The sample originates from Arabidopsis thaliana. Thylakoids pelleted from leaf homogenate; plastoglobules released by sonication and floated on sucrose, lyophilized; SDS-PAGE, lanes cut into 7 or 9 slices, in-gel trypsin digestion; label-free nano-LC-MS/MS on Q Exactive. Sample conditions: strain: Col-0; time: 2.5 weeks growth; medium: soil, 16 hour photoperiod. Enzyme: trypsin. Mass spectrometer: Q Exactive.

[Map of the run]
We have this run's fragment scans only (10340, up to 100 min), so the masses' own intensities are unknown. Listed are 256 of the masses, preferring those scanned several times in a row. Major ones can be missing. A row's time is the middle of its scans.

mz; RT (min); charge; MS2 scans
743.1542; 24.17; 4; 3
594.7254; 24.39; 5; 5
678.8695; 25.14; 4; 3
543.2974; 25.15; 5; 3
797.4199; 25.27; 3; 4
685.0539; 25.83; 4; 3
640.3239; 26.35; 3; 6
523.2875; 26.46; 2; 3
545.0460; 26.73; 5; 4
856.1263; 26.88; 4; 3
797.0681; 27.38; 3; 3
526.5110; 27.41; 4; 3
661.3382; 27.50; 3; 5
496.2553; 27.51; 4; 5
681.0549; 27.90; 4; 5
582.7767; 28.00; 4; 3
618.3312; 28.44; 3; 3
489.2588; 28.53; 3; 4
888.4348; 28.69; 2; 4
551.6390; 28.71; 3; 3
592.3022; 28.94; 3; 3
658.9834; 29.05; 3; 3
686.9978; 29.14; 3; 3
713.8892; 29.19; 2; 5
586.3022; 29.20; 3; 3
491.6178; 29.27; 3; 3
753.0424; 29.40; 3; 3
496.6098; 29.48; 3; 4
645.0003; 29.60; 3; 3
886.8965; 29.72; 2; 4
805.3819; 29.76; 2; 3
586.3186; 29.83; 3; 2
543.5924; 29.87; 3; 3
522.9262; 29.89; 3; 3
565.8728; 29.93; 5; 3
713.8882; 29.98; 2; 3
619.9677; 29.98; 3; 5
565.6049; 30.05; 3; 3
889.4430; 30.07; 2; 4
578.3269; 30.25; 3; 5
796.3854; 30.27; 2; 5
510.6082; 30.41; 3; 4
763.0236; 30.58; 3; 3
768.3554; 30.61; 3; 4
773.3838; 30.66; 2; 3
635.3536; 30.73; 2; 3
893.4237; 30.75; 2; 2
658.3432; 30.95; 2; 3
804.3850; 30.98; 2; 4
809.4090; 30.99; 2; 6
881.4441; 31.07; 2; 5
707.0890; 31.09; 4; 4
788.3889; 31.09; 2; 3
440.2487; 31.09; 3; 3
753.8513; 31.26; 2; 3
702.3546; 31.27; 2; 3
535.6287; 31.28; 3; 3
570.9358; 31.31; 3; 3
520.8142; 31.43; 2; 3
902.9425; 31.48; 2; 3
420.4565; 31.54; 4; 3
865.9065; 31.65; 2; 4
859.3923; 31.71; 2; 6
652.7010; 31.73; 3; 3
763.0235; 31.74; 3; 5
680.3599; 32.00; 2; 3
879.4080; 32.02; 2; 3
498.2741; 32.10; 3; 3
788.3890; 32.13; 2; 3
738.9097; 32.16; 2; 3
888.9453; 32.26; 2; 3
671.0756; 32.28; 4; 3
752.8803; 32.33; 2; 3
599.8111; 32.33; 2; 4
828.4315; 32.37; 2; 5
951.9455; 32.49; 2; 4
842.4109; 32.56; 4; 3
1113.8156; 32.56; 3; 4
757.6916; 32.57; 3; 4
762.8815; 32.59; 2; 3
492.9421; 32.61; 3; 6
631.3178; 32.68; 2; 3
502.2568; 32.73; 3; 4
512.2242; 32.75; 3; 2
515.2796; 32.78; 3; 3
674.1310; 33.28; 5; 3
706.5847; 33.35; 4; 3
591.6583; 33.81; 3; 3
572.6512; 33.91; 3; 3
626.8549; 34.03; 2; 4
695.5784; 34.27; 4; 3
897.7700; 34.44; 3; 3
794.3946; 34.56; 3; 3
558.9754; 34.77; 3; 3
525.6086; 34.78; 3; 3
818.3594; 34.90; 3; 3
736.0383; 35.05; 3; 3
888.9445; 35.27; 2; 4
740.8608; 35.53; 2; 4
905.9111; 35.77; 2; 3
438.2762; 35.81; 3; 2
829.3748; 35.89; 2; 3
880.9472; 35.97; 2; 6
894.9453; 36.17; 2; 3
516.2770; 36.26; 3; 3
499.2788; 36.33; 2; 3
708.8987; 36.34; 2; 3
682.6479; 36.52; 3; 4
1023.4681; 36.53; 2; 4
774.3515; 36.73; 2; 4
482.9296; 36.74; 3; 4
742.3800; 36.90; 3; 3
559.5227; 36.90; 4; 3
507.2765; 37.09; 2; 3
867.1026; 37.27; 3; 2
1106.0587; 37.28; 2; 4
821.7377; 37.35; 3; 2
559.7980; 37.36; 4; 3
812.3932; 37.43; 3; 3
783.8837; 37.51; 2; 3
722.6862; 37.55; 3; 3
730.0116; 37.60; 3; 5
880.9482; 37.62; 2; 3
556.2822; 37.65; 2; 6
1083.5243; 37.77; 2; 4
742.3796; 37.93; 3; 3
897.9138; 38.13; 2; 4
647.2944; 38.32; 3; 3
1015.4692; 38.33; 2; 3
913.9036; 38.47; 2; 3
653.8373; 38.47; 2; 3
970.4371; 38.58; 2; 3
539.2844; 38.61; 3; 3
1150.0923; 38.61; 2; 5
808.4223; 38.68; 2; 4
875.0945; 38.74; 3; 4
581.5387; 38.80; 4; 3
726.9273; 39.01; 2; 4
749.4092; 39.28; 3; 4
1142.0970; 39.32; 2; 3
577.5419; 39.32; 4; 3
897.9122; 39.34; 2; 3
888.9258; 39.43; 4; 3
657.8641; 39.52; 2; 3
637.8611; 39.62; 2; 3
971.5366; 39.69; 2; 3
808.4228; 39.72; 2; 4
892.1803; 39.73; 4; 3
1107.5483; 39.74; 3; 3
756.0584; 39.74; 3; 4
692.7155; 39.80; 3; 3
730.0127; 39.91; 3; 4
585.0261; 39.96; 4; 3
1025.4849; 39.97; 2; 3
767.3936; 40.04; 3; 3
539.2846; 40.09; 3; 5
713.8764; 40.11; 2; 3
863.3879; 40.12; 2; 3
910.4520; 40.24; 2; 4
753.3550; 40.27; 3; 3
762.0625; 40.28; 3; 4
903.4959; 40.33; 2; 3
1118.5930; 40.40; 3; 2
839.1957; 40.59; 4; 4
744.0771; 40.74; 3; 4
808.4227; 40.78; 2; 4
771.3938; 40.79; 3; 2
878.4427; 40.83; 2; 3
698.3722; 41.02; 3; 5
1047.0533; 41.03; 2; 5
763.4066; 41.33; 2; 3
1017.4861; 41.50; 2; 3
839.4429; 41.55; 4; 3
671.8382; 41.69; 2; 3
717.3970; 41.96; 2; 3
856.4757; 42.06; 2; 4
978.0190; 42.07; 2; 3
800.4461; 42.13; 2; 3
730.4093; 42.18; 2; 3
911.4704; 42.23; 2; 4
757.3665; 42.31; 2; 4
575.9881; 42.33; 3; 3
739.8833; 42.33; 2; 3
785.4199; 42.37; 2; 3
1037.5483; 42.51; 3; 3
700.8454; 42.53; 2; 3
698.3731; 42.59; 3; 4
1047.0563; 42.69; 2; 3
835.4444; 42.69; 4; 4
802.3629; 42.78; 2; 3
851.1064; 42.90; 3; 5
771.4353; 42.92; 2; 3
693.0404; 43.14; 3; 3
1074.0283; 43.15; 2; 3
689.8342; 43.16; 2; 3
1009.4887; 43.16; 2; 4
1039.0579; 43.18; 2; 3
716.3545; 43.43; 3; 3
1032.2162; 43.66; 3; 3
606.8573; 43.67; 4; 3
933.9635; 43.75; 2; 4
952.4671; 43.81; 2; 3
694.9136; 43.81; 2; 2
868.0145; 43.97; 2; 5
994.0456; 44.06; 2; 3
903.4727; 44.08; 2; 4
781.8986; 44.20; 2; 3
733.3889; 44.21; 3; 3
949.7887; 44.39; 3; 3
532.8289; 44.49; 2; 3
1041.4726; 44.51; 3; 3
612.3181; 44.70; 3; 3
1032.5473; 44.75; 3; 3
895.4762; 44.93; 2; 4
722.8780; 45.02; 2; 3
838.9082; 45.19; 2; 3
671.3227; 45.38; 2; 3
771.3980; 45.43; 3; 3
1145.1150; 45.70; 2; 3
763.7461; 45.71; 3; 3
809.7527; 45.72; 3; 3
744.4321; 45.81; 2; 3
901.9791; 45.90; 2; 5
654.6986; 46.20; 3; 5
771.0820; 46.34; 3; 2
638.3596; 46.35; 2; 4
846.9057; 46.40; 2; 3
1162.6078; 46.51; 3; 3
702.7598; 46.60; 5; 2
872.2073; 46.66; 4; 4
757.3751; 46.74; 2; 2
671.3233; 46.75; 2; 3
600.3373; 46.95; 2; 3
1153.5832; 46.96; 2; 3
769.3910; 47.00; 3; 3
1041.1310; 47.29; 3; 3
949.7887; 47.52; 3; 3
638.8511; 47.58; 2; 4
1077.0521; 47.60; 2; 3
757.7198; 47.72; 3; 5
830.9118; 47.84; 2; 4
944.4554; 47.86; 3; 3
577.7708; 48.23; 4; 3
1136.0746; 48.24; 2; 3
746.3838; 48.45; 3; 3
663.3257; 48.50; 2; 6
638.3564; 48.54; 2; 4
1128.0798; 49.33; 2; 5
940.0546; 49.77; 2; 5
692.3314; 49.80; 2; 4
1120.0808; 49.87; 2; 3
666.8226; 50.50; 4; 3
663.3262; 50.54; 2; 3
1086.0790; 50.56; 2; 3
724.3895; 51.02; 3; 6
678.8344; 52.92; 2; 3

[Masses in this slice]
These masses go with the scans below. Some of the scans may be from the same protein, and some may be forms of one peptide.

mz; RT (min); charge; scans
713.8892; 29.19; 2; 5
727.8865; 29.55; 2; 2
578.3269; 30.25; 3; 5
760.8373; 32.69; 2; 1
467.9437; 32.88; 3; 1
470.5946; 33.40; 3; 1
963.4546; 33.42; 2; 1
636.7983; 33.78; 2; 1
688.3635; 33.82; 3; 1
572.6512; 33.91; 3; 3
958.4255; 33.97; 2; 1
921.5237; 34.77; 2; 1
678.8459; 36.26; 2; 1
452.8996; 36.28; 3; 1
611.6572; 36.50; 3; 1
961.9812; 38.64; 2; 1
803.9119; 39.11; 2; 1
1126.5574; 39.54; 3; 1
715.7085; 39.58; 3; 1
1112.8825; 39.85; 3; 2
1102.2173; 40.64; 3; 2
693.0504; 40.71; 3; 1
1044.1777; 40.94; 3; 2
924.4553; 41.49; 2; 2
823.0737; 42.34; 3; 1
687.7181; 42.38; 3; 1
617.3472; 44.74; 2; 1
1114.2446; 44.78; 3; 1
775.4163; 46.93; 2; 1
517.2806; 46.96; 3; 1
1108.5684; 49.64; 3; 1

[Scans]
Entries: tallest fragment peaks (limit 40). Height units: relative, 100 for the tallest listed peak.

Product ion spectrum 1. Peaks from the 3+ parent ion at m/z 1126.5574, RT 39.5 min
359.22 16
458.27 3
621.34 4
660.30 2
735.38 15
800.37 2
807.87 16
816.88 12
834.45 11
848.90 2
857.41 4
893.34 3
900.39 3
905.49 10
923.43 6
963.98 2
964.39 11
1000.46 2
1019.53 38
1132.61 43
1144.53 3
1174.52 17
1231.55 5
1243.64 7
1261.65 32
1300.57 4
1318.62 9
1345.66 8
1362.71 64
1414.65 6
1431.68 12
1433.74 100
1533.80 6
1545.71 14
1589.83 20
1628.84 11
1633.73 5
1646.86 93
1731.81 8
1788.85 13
Candidate: SAEYM(ox)TH(cam)APLGSLNSVGGVATEINAVNYVSPR - 0.60; SAE(cam)YM(ox)THAPLGSLNSVGGVATEINAVNYVSPR - 0.10
The site of the modification is ambiguous.
Ions assigned for the first candidate: y(4)+ (458.27), y(5)+ (621.34), y(6)+ (735.38), y(7)+ (834.45), y(8)+ (905.49), y(9)+ (1019.53), y(10)+ (1132.61), y(11)+ (1261.65), y(12)+ (1362.71), y(13)+ (1433.74), y(15)+ (1589.83), y(16)+ (1646.86), b(7)+ (893.34), b(8)+ (964.39), b(10)+ (1174.52), b(11)+ (1231.55), b(13)+ (1431.68), b(14)+ (1545.71), b(15)++ (816.88), b(16)+ (1731.81), b(17)+ (1788.85), b(18)++ (923.43), y(11)-H2O+ (1243.64), y(12)-NH3+ (1345.66), y(16)-H2O+ (1628.84), b(8)-CH4SO+ (900.39), b(12)-H2O+ (1300.57), b(15)-H2O++ (807.87), b(16)-H2O++ (857.41)

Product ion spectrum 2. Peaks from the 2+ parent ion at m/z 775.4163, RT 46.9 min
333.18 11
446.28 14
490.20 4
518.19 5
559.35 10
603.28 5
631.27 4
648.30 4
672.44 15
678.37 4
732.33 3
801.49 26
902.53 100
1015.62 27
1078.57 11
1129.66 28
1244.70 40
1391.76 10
Candidate: SAFDNLTELLIASR - 0.99
Ions assigned: y(3)+ (333.18), y(4)+ (446.28), y(5)+ (559.35), y(6)+ (672.44), y(7)+ (801.49), y(8)+ (902.53), y(9)+ (1015.62), y(10)+ (1129.66), y(11)+ (1244.70), y(12)+ (1391.76), b(6)+ (648.30), b(5)-NH3+ (518.19), b(6)-NH3+ (631.27), b(7)-NH3+ (732.33)

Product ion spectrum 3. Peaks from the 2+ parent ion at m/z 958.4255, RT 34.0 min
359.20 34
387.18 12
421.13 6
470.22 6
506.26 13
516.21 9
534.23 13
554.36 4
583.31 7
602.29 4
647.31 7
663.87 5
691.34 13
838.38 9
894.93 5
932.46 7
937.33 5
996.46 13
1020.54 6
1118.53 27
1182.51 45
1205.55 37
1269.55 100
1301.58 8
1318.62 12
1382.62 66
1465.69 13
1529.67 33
Candidate: SDALM(ox)LSGESAM(ox)GQFPDK - 0.99
Ions assigned: y(3)+ (359.20), y(4)+ (506.26), y(6)+ (691.34), y(7)+ (838.38), y(9)+ (996.46), y(11)+ (1182.51), y(12)+ (1269.55), y(13)+ (1382.62), y(14)+ (1529.67), b(4)+ (387.18), b(5)+ (534.23), b(6)+ (647.31), y(9)-CH4SO+ (932.46), y(12)-CH4SO+ (1205.55), b(5)-CH4SO+ (470.22), b(5)-H2O+ (516.21)

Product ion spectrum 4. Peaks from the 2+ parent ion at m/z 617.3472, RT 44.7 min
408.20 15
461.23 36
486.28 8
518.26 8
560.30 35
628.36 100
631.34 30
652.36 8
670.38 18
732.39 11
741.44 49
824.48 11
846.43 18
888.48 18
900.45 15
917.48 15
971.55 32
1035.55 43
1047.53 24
Candidate: VVFM(ox)LPWLGR - 0.90
Ions assigned: y(5)+ (628.36), y(6)+ (741.44), y(7)+ (888.48), y(8)+ (1035.55), y(8)-CH4SO+ (971.55)
Likely co-fragmented peptide: IASLVADIFANTAVAENK/3 at m/z 616.34, with y(5)+ (560.30), y(6)+ (631.34), y(7)+ (732.39), y(8)+ (846.43), y(9)+ (917.48)

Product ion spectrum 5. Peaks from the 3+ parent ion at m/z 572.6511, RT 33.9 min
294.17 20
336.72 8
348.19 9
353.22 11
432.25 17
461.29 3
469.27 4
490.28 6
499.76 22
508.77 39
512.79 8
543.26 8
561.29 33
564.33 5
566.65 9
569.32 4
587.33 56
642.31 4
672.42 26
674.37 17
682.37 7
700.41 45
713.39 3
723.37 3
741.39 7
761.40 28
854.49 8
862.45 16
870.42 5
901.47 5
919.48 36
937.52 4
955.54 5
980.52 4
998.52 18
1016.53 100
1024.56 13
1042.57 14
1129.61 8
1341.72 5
Candidate: (pyro)-QKLPHLPGTSIEGVEK - 0.99
Ions assigned: y(4)+ (432.25), y(5)+ (561.29), y(6)+ (674.37), y(7)+ (761.40), y(8)+ (862.45), y(9)+ (919.48), y(10)+ (1016.53), y(10)++ (508.77), y(11)+ (1129.61), y(13)++ (682.37), b(3)+ (353.22), b(5)+ (587.33), b(5)++ (294.17), b(6)+ (700.41), b(8)+ (854.49), b(9)+ (955.54), b(10)+ (1042.57), b(13)+ (1341.72), y(9)-H2O+ (901.47), y(10)-H2O+ (998.52), y(10)-H2O++ (499.76), b(5)-H2O+ (569.32), b(9)-H2O+ (937.52), b(9)-H2O++ (469.27), b(10)-H2O+ (1024.56), b(10)-H2O++ (512.79), a(6)+ (672.42), prec-H2O+++ (566.65), int(LPHL) (461.29)

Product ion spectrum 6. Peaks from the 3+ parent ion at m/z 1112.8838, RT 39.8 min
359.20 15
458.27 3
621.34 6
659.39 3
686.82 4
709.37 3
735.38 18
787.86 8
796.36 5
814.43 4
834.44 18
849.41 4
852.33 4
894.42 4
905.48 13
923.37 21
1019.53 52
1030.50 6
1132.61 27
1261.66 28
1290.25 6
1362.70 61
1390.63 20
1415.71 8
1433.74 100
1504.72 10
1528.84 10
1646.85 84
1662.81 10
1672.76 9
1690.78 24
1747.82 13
Candidate: SAEYM(ox)TH(ox)APLGSLNSVGGVATEINAVNYVSPR - 0.65
Ions assigned: y(3)+ (359.20), y(4)+ (458.27), y(5)+ (621.34), y(6)+ (735.38), y(7)+ (834.44), y(8)+ (905.48), y(9)+ (1019.53), y(10)+ (1132.61), y(11)+ (1261.66), y(12)+ (1362.70), y(13)+ (1433.74), y(16)+ (1646.85), b(8)+ (923.37), b(13)+ (1390.63), b(15)++ (796.36), b(16)+ (1690.78), b(17)+ (1747.82), b(13)-H2O++ (686.82), b(16)-H2O+ (1672.76)

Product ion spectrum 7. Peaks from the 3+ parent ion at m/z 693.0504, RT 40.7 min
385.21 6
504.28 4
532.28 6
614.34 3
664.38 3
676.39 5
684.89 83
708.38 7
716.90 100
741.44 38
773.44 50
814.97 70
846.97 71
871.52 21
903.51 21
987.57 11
Candidate: GDVLFLPQRPYM(ox)VLGSLR - 0.60
Ions assigned: y(12)++ (716.90), y(13)++ (773.44), y(14)++ (846.97), y(15)++ (903.51), b(4)+ (385.21), b(5)+ (532.28), y(9)-CH4SO+ (987.57), y(12)-CH4SO++ (684.89), y(12)-NH3++ (708.38), y(13)-CH4SO++ (741.44), y(14)-CH4SO++ (814.97), y(15)-CH4SO++ (871.52), a(5)+ (504.28)

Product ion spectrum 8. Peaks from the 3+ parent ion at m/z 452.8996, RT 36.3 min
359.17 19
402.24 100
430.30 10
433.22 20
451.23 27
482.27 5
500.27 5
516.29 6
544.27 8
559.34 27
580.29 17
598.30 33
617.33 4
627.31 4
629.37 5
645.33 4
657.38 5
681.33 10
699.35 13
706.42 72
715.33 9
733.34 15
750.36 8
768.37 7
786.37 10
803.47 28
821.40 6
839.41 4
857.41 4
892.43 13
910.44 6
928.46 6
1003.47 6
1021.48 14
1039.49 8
Candidate: VSIEAASTFGW(kyn)GK - 0.85
Ions assigned: y(4)+ (451.23), y(5)+ (598.30), y(6)+ (699.35), y(7)+ (786.37), y(8)+ (857.41), y(9)+ (928.46), b(5)+ (500.27), y(4)-H2O+ (433.22), y(6)-H2O+ (681.33), y(7)-H2O+ (768.37), y(8)-H2O+ (839.41), y(9)-H2O+ (910.44), y(10)-H2O+ (1039.49)

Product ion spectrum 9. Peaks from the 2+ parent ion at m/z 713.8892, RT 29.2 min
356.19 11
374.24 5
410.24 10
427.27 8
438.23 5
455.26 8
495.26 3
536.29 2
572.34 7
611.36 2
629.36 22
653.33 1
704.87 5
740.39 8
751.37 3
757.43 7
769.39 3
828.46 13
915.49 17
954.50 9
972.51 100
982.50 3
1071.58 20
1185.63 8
Candidate: LGANVGSAQGPTGLGK - 0.99
Ions assigned: y(4)+ (374.24), y(6)+ (572.34), y(7)+ (629.36), y(8)+ (757.43), y(9)+ (828.46), y(10)+ (915.49), y(11)+ (972.51), y(12)+ (1071.58), y(12)++ (536.29), y(13)+ (1185.63), b(5)+ (455.26), y(7)-H2O+ (611.36), y(8)-NH3+ (740.39), y(11)-H2O+ (954.50), b(5)-NH3+ (438.23), b(6)-NH3+ (495.26), b(8)-NH3+ (653.33), a(5)+ (427.27), prec-H2O++ (704.87)

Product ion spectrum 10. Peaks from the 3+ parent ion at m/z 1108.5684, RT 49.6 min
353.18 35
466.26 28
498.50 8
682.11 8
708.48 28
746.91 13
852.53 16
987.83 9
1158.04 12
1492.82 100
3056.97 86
Candidate: (pyro)-QQLLYPTWSATVEETTPGGSNIDGSPPLLIR - 0.60
Ions assigned: y(6)+ (708.48), y(8)+ (852.53), y(15)+ (1492.82), y(15)++ (746.91), b(3)+ (353.18), b(4)+ (466.26)

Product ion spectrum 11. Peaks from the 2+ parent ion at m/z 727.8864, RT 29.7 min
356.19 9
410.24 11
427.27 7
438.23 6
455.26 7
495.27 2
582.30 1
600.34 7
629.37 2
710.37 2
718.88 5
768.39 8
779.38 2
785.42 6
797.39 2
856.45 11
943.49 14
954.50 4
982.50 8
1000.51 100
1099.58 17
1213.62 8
Candidate: LGANVGSAQGPT(fo)GLGK - 0.35
Ions assigned: y(6)+ (600.34), y(8)+ (785.42), y(9)+ (856.45), y(10)+ (943.49), y(11)+ (1000.51), y(12)+ (1099.58), y(13)+ (1213.62), b(5)+ (455.26), y(8)-NH3+ (768.39), y(11)-H2O+ (982.50), a(5)+ (427.27), prec-H2O++ (718.88)

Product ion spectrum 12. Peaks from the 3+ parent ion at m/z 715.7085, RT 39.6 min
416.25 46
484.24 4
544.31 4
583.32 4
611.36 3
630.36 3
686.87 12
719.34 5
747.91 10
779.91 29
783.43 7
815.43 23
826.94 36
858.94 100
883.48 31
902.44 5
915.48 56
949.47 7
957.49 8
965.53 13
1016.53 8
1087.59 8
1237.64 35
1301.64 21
Candidate: TDVLSAWSGIRPLAM(ox)DPTAK - 0.90
Ions assigned: y(4)+ (416.25), y(13)++ (686.87), y(14)++ (779.91), y(15)++ (815.43), y(16)++ (858.94), y(17)++ (915.48), y(14)-CH4SO++ (747.91), y(16)-CH4SO++ (826.94), y(17)-CH4SO++ (883.48)

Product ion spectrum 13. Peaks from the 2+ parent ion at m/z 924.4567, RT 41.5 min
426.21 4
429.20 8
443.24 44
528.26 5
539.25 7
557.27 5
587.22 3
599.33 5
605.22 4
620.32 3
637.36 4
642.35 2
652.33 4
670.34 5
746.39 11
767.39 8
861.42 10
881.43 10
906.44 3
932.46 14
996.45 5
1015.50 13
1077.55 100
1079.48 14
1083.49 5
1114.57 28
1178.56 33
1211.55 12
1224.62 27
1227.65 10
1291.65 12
Candidate: EAIDQIVM(ox)ADFGVPGNR - 0.99
Ions assigned: y(4)+ (443.24), y(6)+ (599.33), y(7)+ (746.39), y(8)+ (861.42), y(9)+ (932.46), y(10)+ (1079.48), y(11)+ (1178.56), y(12)+ (1291.65), b(4)+ (429.20), b(5)+ (557.27), b(6)+ (670.34), y(4)-NH3+ (426.21), y(10)-CH4SO+ (1015.50), y(12)-CH4SO+ (1227.65), b(5)-H2O+ (539.25), b(6)-H2O+ (652.33)

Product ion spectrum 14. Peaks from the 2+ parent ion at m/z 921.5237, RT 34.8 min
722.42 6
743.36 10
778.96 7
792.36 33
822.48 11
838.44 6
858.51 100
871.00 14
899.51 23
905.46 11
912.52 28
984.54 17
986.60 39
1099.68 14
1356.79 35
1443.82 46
Candidate: TPSLSEQLKPLSATTLR - 0.99
Ions assigned: y(8)+ (858.51), y(9)+ (986.60), y(10)+ (1099.68), y(12)+ (1356.79), y(13)+ (1443.82), y(13)++ (722.42), y(14)++ (778.96), y(15)++ (822.48), y(16)++ (871.00), b(7)+ (743.36), b(9)+ (984.54), b(8)-H2O+ (838.44), prec-H2O++ (912.52)

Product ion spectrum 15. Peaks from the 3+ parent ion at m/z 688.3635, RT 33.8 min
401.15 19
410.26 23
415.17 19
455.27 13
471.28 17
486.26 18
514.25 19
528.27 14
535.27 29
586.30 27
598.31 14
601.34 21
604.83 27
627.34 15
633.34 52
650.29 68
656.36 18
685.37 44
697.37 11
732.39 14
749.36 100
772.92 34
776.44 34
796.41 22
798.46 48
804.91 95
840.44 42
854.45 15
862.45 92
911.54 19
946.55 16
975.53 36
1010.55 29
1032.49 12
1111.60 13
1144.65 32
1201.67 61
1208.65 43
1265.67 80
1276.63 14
Candidate: LGANVGSAQGPTGLGK(cam)YLM(ox)R - 0.40
Ions assigned: y(4)+ (598.31), y(6)+ (840.44), y(8)+ (1010.55), y(9)+ (1111.60), y(10)+ (1208.65), y(10)++ (604.83), y(11)+ (1265.67), y(11)++ (633.34), y(12)++ (697.37), y(15)++ (804.91), y(16)++ (854.45), y(6)-CH4SO+ (776.44), y(8)-CH4SO+ (946.55), y(10)-CH4SO+ (1144.65), y(11)-CH4SO+ (1201.67), y(11)-CH4SO++ (601.34), y(15)-CH4SO++ (772.92), y(15)-NH3++ (796.41)

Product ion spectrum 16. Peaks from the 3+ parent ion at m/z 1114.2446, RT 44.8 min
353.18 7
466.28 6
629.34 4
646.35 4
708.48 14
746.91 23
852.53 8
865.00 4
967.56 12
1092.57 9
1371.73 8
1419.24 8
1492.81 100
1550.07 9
Candidate: QQLLYPTWSATVEETTPGGSNIDGSPPLLIR - 0.60
Ions assigned: y(6)+ (708.48), y(8)+ (852.53), y(9)+ (967.56), y(15)+ (1492.81), y(15)++ (746.91), b(3)-NH3+ (353.18), b(5)-NH3+ (629.34)

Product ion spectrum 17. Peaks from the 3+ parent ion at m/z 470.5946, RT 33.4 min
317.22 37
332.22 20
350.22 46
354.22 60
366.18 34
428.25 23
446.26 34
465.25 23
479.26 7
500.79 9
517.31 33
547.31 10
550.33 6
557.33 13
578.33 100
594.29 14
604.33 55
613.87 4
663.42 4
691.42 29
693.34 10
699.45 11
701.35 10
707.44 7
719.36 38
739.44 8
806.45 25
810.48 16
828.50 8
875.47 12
Candidate: IVHIDIDSAEIGK - 0.99
Ions assigned: y(3)+ (317.22), y(4)+ (446.26), y(6)+ (604.33), y(7)+ (719.36), b(3)+ (350.22), b(5)+ (578.33), b(6)+ (691.42), b(7)+ (806.45), y(4)-H2O+ (428.25), y(7)-H2O+ (701.35), b(8)-H2O+ (875.47), a(5)+ (550.33), a(6)+ (663.42), int(HID) (366.18), int(VHID) (465.25), int(HIDI) (479.26)

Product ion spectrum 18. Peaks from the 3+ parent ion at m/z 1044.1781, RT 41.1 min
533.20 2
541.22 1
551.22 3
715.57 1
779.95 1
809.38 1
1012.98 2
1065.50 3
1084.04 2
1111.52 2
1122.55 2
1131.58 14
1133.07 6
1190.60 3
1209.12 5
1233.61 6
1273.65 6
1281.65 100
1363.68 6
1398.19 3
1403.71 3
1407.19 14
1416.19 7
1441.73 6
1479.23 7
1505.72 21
Candidate: no reliable match

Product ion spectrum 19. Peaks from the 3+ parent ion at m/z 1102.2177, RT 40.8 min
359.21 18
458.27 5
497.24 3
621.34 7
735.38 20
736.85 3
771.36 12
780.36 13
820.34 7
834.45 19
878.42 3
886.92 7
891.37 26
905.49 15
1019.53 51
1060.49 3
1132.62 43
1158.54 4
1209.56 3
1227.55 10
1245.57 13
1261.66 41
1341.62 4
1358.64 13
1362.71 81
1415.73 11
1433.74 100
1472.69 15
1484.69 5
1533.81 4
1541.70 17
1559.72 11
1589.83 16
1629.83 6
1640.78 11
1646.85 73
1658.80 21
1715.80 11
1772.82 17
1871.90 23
Candidate: SAEYMTHAPLGSLNSVGGVATEINAVNYVSPR - 0.99
Ions assigned: y(4)+ (458.27), y(5)+ (621.34), y(6)+ (735.38), y(7)+ (834.45), y(8)+ (905.49), y(9)+ (1019.53), y(10)+ (1132.62), y(11)+ (1261.66), y(12)+ (1362.71), y(13)+ (1433.74), y(15)+ (1589.83), y(16)+ (1646.85), b(7)+ (820.34), b(8)+ (891.37), b(11)+ (1158.54), b(12)+ (1245.57), b(13)+ (1358.64), b(14)+ (1472.69), b(14)++ (736.85), b(15)+ (1559.72), b(15)++ (780.36), b(16)+ (1658.80), b(17)+ (1715.80), b(18)+ (1772.82), b(18)++ (886.92), b(19)+ (1871.90), y(13)-H2O+ (1415.73), y(16)-NH3+ (1629.83), b(12)-H2O+ (1227.55), b(15)-H2O+ (1541.70), b(15)-H2O++ (771.36), b(16)-H2O+ (1640.78), b(18)-NH3++ (878.42)

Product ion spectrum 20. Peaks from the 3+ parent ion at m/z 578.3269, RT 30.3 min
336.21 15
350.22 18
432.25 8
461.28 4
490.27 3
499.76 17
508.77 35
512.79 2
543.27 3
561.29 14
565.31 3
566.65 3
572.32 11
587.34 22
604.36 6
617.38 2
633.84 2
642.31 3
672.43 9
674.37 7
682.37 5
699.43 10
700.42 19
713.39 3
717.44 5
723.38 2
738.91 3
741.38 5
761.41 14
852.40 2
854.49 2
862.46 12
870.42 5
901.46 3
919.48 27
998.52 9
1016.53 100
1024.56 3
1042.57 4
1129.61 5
Relative to scan 5, the neutral mass is about 17.03 Da heavier. The peaks in common include scan 5's y(6)+, y(7)+, y(8)+, y(9)+, y(10)+, y(10)++, y(11)+ and y(13)++. Moved by the same mass: scan 5's b(5)+ to 604.36, b(6)+ to 717.44.
Candidate: QKLPHLPGTSIEGVEK - 0.99
Ions assigned: y(4)+ (432.25), y(5)+ (561.29), y(6)+ (674.37), y(7)+ (761.41), y(8)+ (862.46), y(9)+ (919.48), y(10)+ (1016.53), y(10)++ (508.77), y(11)+ (1129.61), y(11)++ (565.31), y(12)++ (633.84), y(13)++ (682.37), y(14)++ (738.91), b(5)+ (604.36), b(6)+ (717.44), y(9)-H2O+ (901.46), y(10)-H2O+ (998.52), y(10)-H2O++ (499.76), b(5)-NH3+ (587.34), b(6)-H2O+ (699.43), b(6)-NH3+ (700.42), b(6)-H2O++ (350.22), b(8)-NH3+ (854.49), b(10)-NH3+ (1042.57), prec-H2O+++ (572.32)

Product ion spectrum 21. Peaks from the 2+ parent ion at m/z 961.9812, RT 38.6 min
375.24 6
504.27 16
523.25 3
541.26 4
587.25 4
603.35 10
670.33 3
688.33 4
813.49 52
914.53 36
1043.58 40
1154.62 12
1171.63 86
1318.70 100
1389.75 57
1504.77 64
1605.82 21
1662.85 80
Candidate: M(ox)IGTDAFQETPIVEVTR - 0.99
Ions assigned: y(3)+ (375.24), y(4)+ (504.27), y(5)+ (603.35), y(7)+ (813.49), y(8)+ (914.53), y(9)+ (1043.58), y(10)+ (1171.63), y(11)+ (1318.70), y(12)+ (1389.75), y(13)+ (1504.77), y(14)+ (1605.82), y(15)+ (1662.85), y(10)-NH3+ (1154.62), b(6)-CH4SO+ (541.26), b(6)-H2O+ (587.25), b(7)-CH4SO+ (688.33)

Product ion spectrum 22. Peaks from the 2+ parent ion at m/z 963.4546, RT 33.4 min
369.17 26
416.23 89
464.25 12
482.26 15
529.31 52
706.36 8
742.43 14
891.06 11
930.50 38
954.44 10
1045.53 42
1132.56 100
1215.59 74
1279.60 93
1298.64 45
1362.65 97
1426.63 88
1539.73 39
Candidate: EGVTLM(ox)M(ox)SDSTNVLSPGR - 0.99
Ions assigned: y(4)+ (416.23), y(5)+ (529.31), y(7)+ (742.43), y(9)+ (930.50), y(10)+ (1045.53), y(11)+ (1132.56), y(12)+ (1279.60), y(13)+ (1426.63), y(14)+ (1539.73), y(13)-CH4SO+ (1362.65), b(4)-H2O+ (369.17), b(5)-H2O+ (482.26), prec-H2O++ (954.44)

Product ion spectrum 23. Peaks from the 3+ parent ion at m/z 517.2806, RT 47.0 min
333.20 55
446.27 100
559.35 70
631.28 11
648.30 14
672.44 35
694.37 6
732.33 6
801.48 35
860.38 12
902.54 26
Same neutral mass as scan 2, at another charge and at about the same time. Recurring here: that scan's b(6)+, y(4)+, y(5)+, y(6)+, y(7)+ and y(8)+.
Candidate: SAFDNLTELLIASR - 0.90
Ions assigned: y(4)+ (446.27), y(5)+ (559.35), y(6)+ (672.44), y(7)+ (801.48), y(8)+ (902.54), b(6)+ (648.30), b(7)-NH3+ (732.33), b(8)-H2O+ (860.38)

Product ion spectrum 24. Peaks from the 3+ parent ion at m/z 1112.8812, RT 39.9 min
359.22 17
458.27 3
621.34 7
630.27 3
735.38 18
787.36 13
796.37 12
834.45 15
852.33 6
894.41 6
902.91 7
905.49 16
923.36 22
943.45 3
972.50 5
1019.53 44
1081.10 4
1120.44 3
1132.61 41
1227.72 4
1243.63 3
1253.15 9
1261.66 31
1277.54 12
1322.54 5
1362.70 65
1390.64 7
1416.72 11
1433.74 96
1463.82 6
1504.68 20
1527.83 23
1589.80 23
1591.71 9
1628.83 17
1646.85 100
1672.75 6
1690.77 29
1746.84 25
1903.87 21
Compared with scan 19, the neutral mass is about 31.99 Da heavier. The peaks in common include scan 19's y(7)+, y(8)+, y(9)+, y(10)+, y(11)+, y(12)+, y(13)+ and y(16)+. Shifted by that mass: scan 19's b(7)+ to 852.33, b(8)+ to 923.36, b(12)+ to 1277.54, b(13)+ to 1390.64, b(14)+ to 1504.68.
Candidate: SAEYM(ox)TH(ox)APLGSLNSVGGVATEINAVNYVSPR - 0.70
Ions assigned: y(4)+ (458.27), y(5)+ (621.34), y(6)+ (735.38), y(7)+ (834.45), y(8)+ (905.49), y(9)+ (1019.53), y(10)+ (1132.61), y(11)+ (1261.66), y(12)+ (1362.70), y(13)+ (1433.74), y(16)+ (1646.85), y(30)++ (1589.80), b(7)+ (852.33), b(8)+ (923.36), b(12)+ (1277.54), b(13)+ (1390.64), b(14)+ (1504.68), b(15)+ (1591.71), b(15)++ (796.37), b(16)+ (1690.77), b(18)++ (902.91), b(19)+ (1903.87), y(11)-H2O+ (1243.63), y(13)-NH3+ (1416.72), y(16)-H2O+ (1628.83), b(12)-H2O++ (630.27), b(15)-H2O++ (787.36), b(16)-H2O+ (1672.75), b(18)-NH3++ (894.41), b(19)-H2O++ (943.45)

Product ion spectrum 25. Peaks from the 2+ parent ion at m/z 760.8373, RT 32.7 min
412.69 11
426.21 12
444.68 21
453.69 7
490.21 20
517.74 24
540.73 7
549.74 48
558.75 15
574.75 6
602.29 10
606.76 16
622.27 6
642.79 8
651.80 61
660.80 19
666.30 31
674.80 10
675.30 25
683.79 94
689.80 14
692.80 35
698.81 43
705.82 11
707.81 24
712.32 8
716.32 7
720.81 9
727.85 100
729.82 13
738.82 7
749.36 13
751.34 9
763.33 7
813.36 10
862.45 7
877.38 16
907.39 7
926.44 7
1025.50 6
Candidate: SPTGEVIFGGETM(ox)R + an aluminium ion in place of three protons (+23.958 Da) (site open) - 0.40
Ions assigned: y(6)+ (666.30), y(7)+ (813.36), y(8)+ (926.44), y(9)+ (1025.50), y(6)-CH4SO+ (602.29), y(7)-CH4SO+ (749.36)

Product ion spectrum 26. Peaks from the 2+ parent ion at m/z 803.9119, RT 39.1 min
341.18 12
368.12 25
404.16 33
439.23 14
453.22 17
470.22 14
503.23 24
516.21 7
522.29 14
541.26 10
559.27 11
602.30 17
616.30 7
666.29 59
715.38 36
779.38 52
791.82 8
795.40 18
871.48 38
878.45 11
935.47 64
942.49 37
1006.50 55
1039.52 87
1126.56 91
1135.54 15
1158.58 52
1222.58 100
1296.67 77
Candidate: ISALSEAGVIYVM(ox)TH - 0.80; ISALSEAGVIYVMTH(ox) - 0.15
The site of the modification is ambiguous.
Ions assigned for the first candidate: y(3)+ (404.16), y(4)+ (503.23), y(5)+ (666.29), y(6)+ (779.38), y(7)+ (878.45), y(8)+ (935.47), y(9)+ (1006.50), y(10)+ (1135.54), y(11)+ (1222.58), y(4)-CH4SO+ (439.23), y(5)-CH4SO+ (602.30), y(6)-CH4SO+ (715.38), y(10)-H2O++ (559.27), y(11)-CH4SO+ (1158.58), prec-NH3++ (795.40)

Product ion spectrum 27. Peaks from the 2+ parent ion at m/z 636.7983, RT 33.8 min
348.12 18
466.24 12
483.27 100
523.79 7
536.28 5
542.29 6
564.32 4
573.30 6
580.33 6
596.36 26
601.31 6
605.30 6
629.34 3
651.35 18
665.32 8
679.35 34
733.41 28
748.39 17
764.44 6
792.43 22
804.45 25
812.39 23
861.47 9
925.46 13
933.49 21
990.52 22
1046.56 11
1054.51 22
Candidate: AM(ox)ELFEEM(ox)LK - 0.99
Ions assigned: y(4)+ (536.28), y(5)+ (665.32), y(6)+ (812.39), y(7)+ (925.46), y(8)+ (1054.51), b(3)+ (348.12), y(6)-CH4SO+ (748.39), y(7)-CH4SO+ (861.47), y(8)-CH4SO+ (990.52)

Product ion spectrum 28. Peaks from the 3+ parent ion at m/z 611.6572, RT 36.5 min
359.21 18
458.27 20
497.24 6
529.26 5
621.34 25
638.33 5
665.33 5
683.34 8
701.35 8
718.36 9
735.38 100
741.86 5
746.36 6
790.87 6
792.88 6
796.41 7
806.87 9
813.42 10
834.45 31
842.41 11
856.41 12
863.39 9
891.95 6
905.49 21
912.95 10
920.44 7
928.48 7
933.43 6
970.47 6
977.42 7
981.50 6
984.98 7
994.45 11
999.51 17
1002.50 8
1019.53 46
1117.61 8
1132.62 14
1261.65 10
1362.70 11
Relative to scan 19, this peptide measures about 1471.68 Da lighter. Recurring here: scan 19's y(5)+, y(6)+, y(7)+, y(8)+, y(9)+, y(10)+, y(11)+ and y(12)+.
Candidate: SVGGVATEINAVNYVSPR - 0.99
Ions assigned: y(4)+ (458.27), y(5)+ (621.34), y(6)+ (735.38), y(7)+ (834.45), y(8)+ (905.49), y(9)+ (1019.53), y(10)+ (1132.62), y(11)+ (1261.65), y(12)+ (1362.70), b(8)+ (701.35), b(10)+ (928.48), b(11)+ (999.51), y(6)-NH3+ (718.36), y(9)-NH3+ (1002.50), b(8)-H2O+ (683.34), b(9)-H2O+ (796.41), b(11)-H2O+ (981.50)

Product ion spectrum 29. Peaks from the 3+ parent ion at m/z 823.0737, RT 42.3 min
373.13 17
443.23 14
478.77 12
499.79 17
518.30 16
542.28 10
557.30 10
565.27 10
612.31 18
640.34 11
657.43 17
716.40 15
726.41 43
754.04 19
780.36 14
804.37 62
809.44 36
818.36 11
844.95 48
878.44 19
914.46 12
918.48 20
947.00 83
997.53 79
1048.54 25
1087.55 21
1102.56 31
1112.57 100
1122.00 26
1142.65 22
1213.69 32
Candidate: DQETTGFAWW(diox)AGNARLINLSGK - 0.35
Ions assigned: y(5)+ (518.30), y(11)+ (1142.65), y(12)+ (1213.69), y(13)++ (716.40), y(14)++ (809.44), y(15)++ (844.95), y(16)++ (918.48), y(17)++ (947.00), y(18)++ (997.53), y(20)++ (1112.57), b(3)+ (373.13)

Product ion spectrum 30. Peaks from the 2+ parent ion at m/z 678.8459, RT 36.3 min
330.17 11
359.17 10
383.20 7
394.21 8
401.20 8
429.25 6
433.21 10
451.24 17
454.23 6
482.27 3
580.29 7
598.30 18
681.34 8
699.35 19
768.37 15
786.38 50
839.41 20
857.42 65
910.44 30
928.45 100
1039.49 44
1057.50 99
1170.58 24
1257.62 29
The same neutral mass as scan 8, in a different charge state and at about the same time. Recurring here: that scan's y(4)+, y(5)+, y(6)+, y(7)+, y(8)+ and y(9)+.
Candidate: VSIEAASTFGW(kyn)GK - 0.85
Ions assigned: y(3)+ (394.21), y(4)+ (451.24), y(5)+ (598.30), y(6)+ (699.35), y(7)+ (786.38), y(8)+ (857.42), y(9)+ (928.45), y(10)+ (1057.50), y(11)+ (1170.58), y(12)+ (1257.62), y(6)-H2O+ (681.34), y(7)-H2O+ (768.37), y(8)-H2O+ (839.41), y(9)-H2O+ (910.44), y(10)-H2O+ (1039.49), b(5)-H2O+ (482.27), int(SIE) (330.17), int(SIEA) (401.20)

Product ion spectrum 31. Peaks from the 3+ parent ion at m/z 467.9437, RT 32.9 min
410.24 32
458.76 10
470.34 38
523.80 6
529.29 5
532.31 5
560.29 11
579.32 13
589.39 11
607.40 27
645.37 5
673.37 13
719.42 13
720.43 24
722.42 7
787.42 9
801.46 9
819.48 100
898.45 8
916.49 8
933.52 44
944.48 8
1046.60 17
Candidate: ILEINPDHPIIK - 0.99
Ions assigned: y(4)+ (470.34), y(5)+ (607.40), y(6)+ (722.42), y(7)+ (819.48), y(7)++ (410.24), y(8)+ (933.52), y(9)+ (1046.60), y(9)++ (523.80), y(7)-H2O+ (801.46), y(8)-NH3+ (916.49), y(8)-NH3++ (458.76), y(10)-H2O++ (579.32), int(PDHPII) (673.37)

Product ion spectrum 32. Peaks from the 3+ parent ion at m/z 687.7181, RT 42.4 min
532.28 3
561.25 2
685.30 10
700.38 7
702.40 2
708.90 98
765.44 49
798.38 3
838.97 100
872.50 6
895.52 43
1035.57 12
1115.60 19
Candidate: GDVLFLPQRPYMVLGSLR - 0.90
Ions assigned: y(9)+ (1035.57), y(12)++ (708.90), y(13)++ (765.44), y(14)++ (838.97), y(15)++ (895.52), b(5)+ (532.28), y(12)-NH3++ (700.38)

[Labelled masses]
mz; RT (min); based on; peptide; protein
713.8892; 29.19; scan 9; LGANVGSAQGPTGLGK; psbC
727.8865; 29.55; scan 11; LGANVGSAQGPT(fo)GLGK (only a guess); psbC, if the peptide is right
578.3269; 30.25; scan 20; QKLPHLPGTSIEGVEK; TKL-1
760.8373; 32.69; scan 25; SPTGEVIFGGETM(ox)R with an aluminium ion in place of three protons (+23.958 Da) (unlocalised) (only a guess); psbC, if the peptide is right
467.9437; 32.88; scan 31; ILEINPDHPIIK; HSP90-5
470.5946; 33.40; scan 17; IVHIDIDSAEIGK; ALS
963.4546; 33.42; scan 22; EGVTLM(ox)M(ox)SDSTNVLSPGR; RNJ
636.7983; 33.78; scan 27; AM(ox)ELFEEM(ox)LK; At5g46580
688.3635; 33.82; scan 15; LGANVGSAQGPTGLGK(cam)YLM(ox)R (only a guess); psbC, if the peptide is right
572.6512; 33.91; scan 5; (pyro)-QKLPHLPGTSIEGVEK; TKL-1
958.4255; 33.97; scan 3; SDALM(ox)LSGESAM(ox)GQFPDK; PKP1
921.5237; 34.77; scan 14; TPSLSEQLKPLSATTLR; At5g46580
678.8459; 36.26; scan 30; VSIEAASTFGW(kyn)GK; TKL-1
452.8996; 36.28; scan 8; VSIEAASTFGW(kyn)GK; TKL-1
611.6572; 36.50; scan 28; SVGGVATEINAVNYVSPR; psbC
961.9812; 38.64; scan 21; M(ox)IGTDAFQETPIVEVTR; ALS
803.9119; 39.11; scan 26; ISALSEAGVIYVM(ox)TH (site uncertain); TKL-1 (or a close relative)
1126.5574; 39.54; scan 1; SAEYM(ox)TH(cam)APLGSLNSVGGVATEINAVNYVSPR (uncertain); psbC, if the peptide is right
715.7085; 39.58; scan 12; TDVLSAWSGIRPLAM(ox)DPTAK; SDP6
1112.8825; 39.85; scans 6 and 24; SAEYM(ox)TH(ox)APLGSLNSVGGVATEINAVNYVSPR (uncertain); psbC, if the peptide is right
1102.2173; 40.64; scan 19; SAEYMTHAPLGSLNSVGGVATEINAVNYVSPR; psbC
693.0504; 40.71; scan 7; GDVLFLPQRPYM(ox)VLGSLR (uncertain); ABCC2, if the peptide is right
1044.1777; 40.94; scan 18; unassigned; -
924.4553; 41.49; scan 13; EAIDQIVM(ox)ADFGVPGNR; SS1
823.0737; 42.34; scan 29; DQETTGFAWW(diox)AGNARLINLSGK (only a guess); psbC, if the peptide is right
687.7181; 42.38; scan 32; GDVLFLPQRPYMVLGSLR; ABCC2
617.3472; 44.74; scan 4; VVFM(ox)LPWLGR; SDP6
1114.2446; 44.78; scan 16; QQLLYPTWSATVEETTPGGSNIDGSPPLLIR (uncertain); ABCC2, if the peptide is right
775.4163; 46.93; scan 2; SAFDNLTELLIASR; ABCC2
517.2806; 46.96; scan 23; SAFDNLTELLIASR; ABCC2
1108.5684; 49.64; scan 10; (pyro)-QQLLYPTWSATVEETTPGGSNIDGSPPLLIR (uncertain); ABCC2, if the peptide is right

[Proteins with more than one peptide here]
- Scans 2, 23 and 32: 2 peptides of ABC transporter D family member 2, chloroplastic (ABCC2, Q6NLC1). These scans cover residues 298-311 and 513-530 of its 706 residues. Scans 7, 10 and 16 may belong here too.
- Scans 4 and 12: 2 peptides of Glycerol-3-phosphate dehydrogenase SDP6, mitochondrial (SDP6, Q9SS48). These scans cover residues 344-353 and 394-413 of its 629 residues.
- Scans 5, 8, 20, 26 and 30: 3 peptides of Transketolase-1, chloroplastic (TKL-1, Q8RWV0). These scans cover residues 525-539, 599-614 and 687-699 of its 741 residues. 1 of the peptides could also come from a close relative.
- Scans 9, 19 and 28: 3 peptides of Photosystem II CP43 reaction center protein (psbC, P56778). These scans cover residues 324-339 and 392-423 of its 473 residues. Scans 1, 6, 11, 15, 24, 25 and 29 may belong here too.
- Scans 14 and 27: 2 peptides of Pentatricopeptide repeat-containing protein At5g46580, chloroplastic (At5g46580, Q9LS25). These scans cover residues 62-78 and 451-460 of its 711 residues.
- Scans 17 and 21: 2 peptides of Acetolactate synthase, chloroplastic (ALS, P17597). These scans cover residues 200-216 and 391-403 of its 670 residues.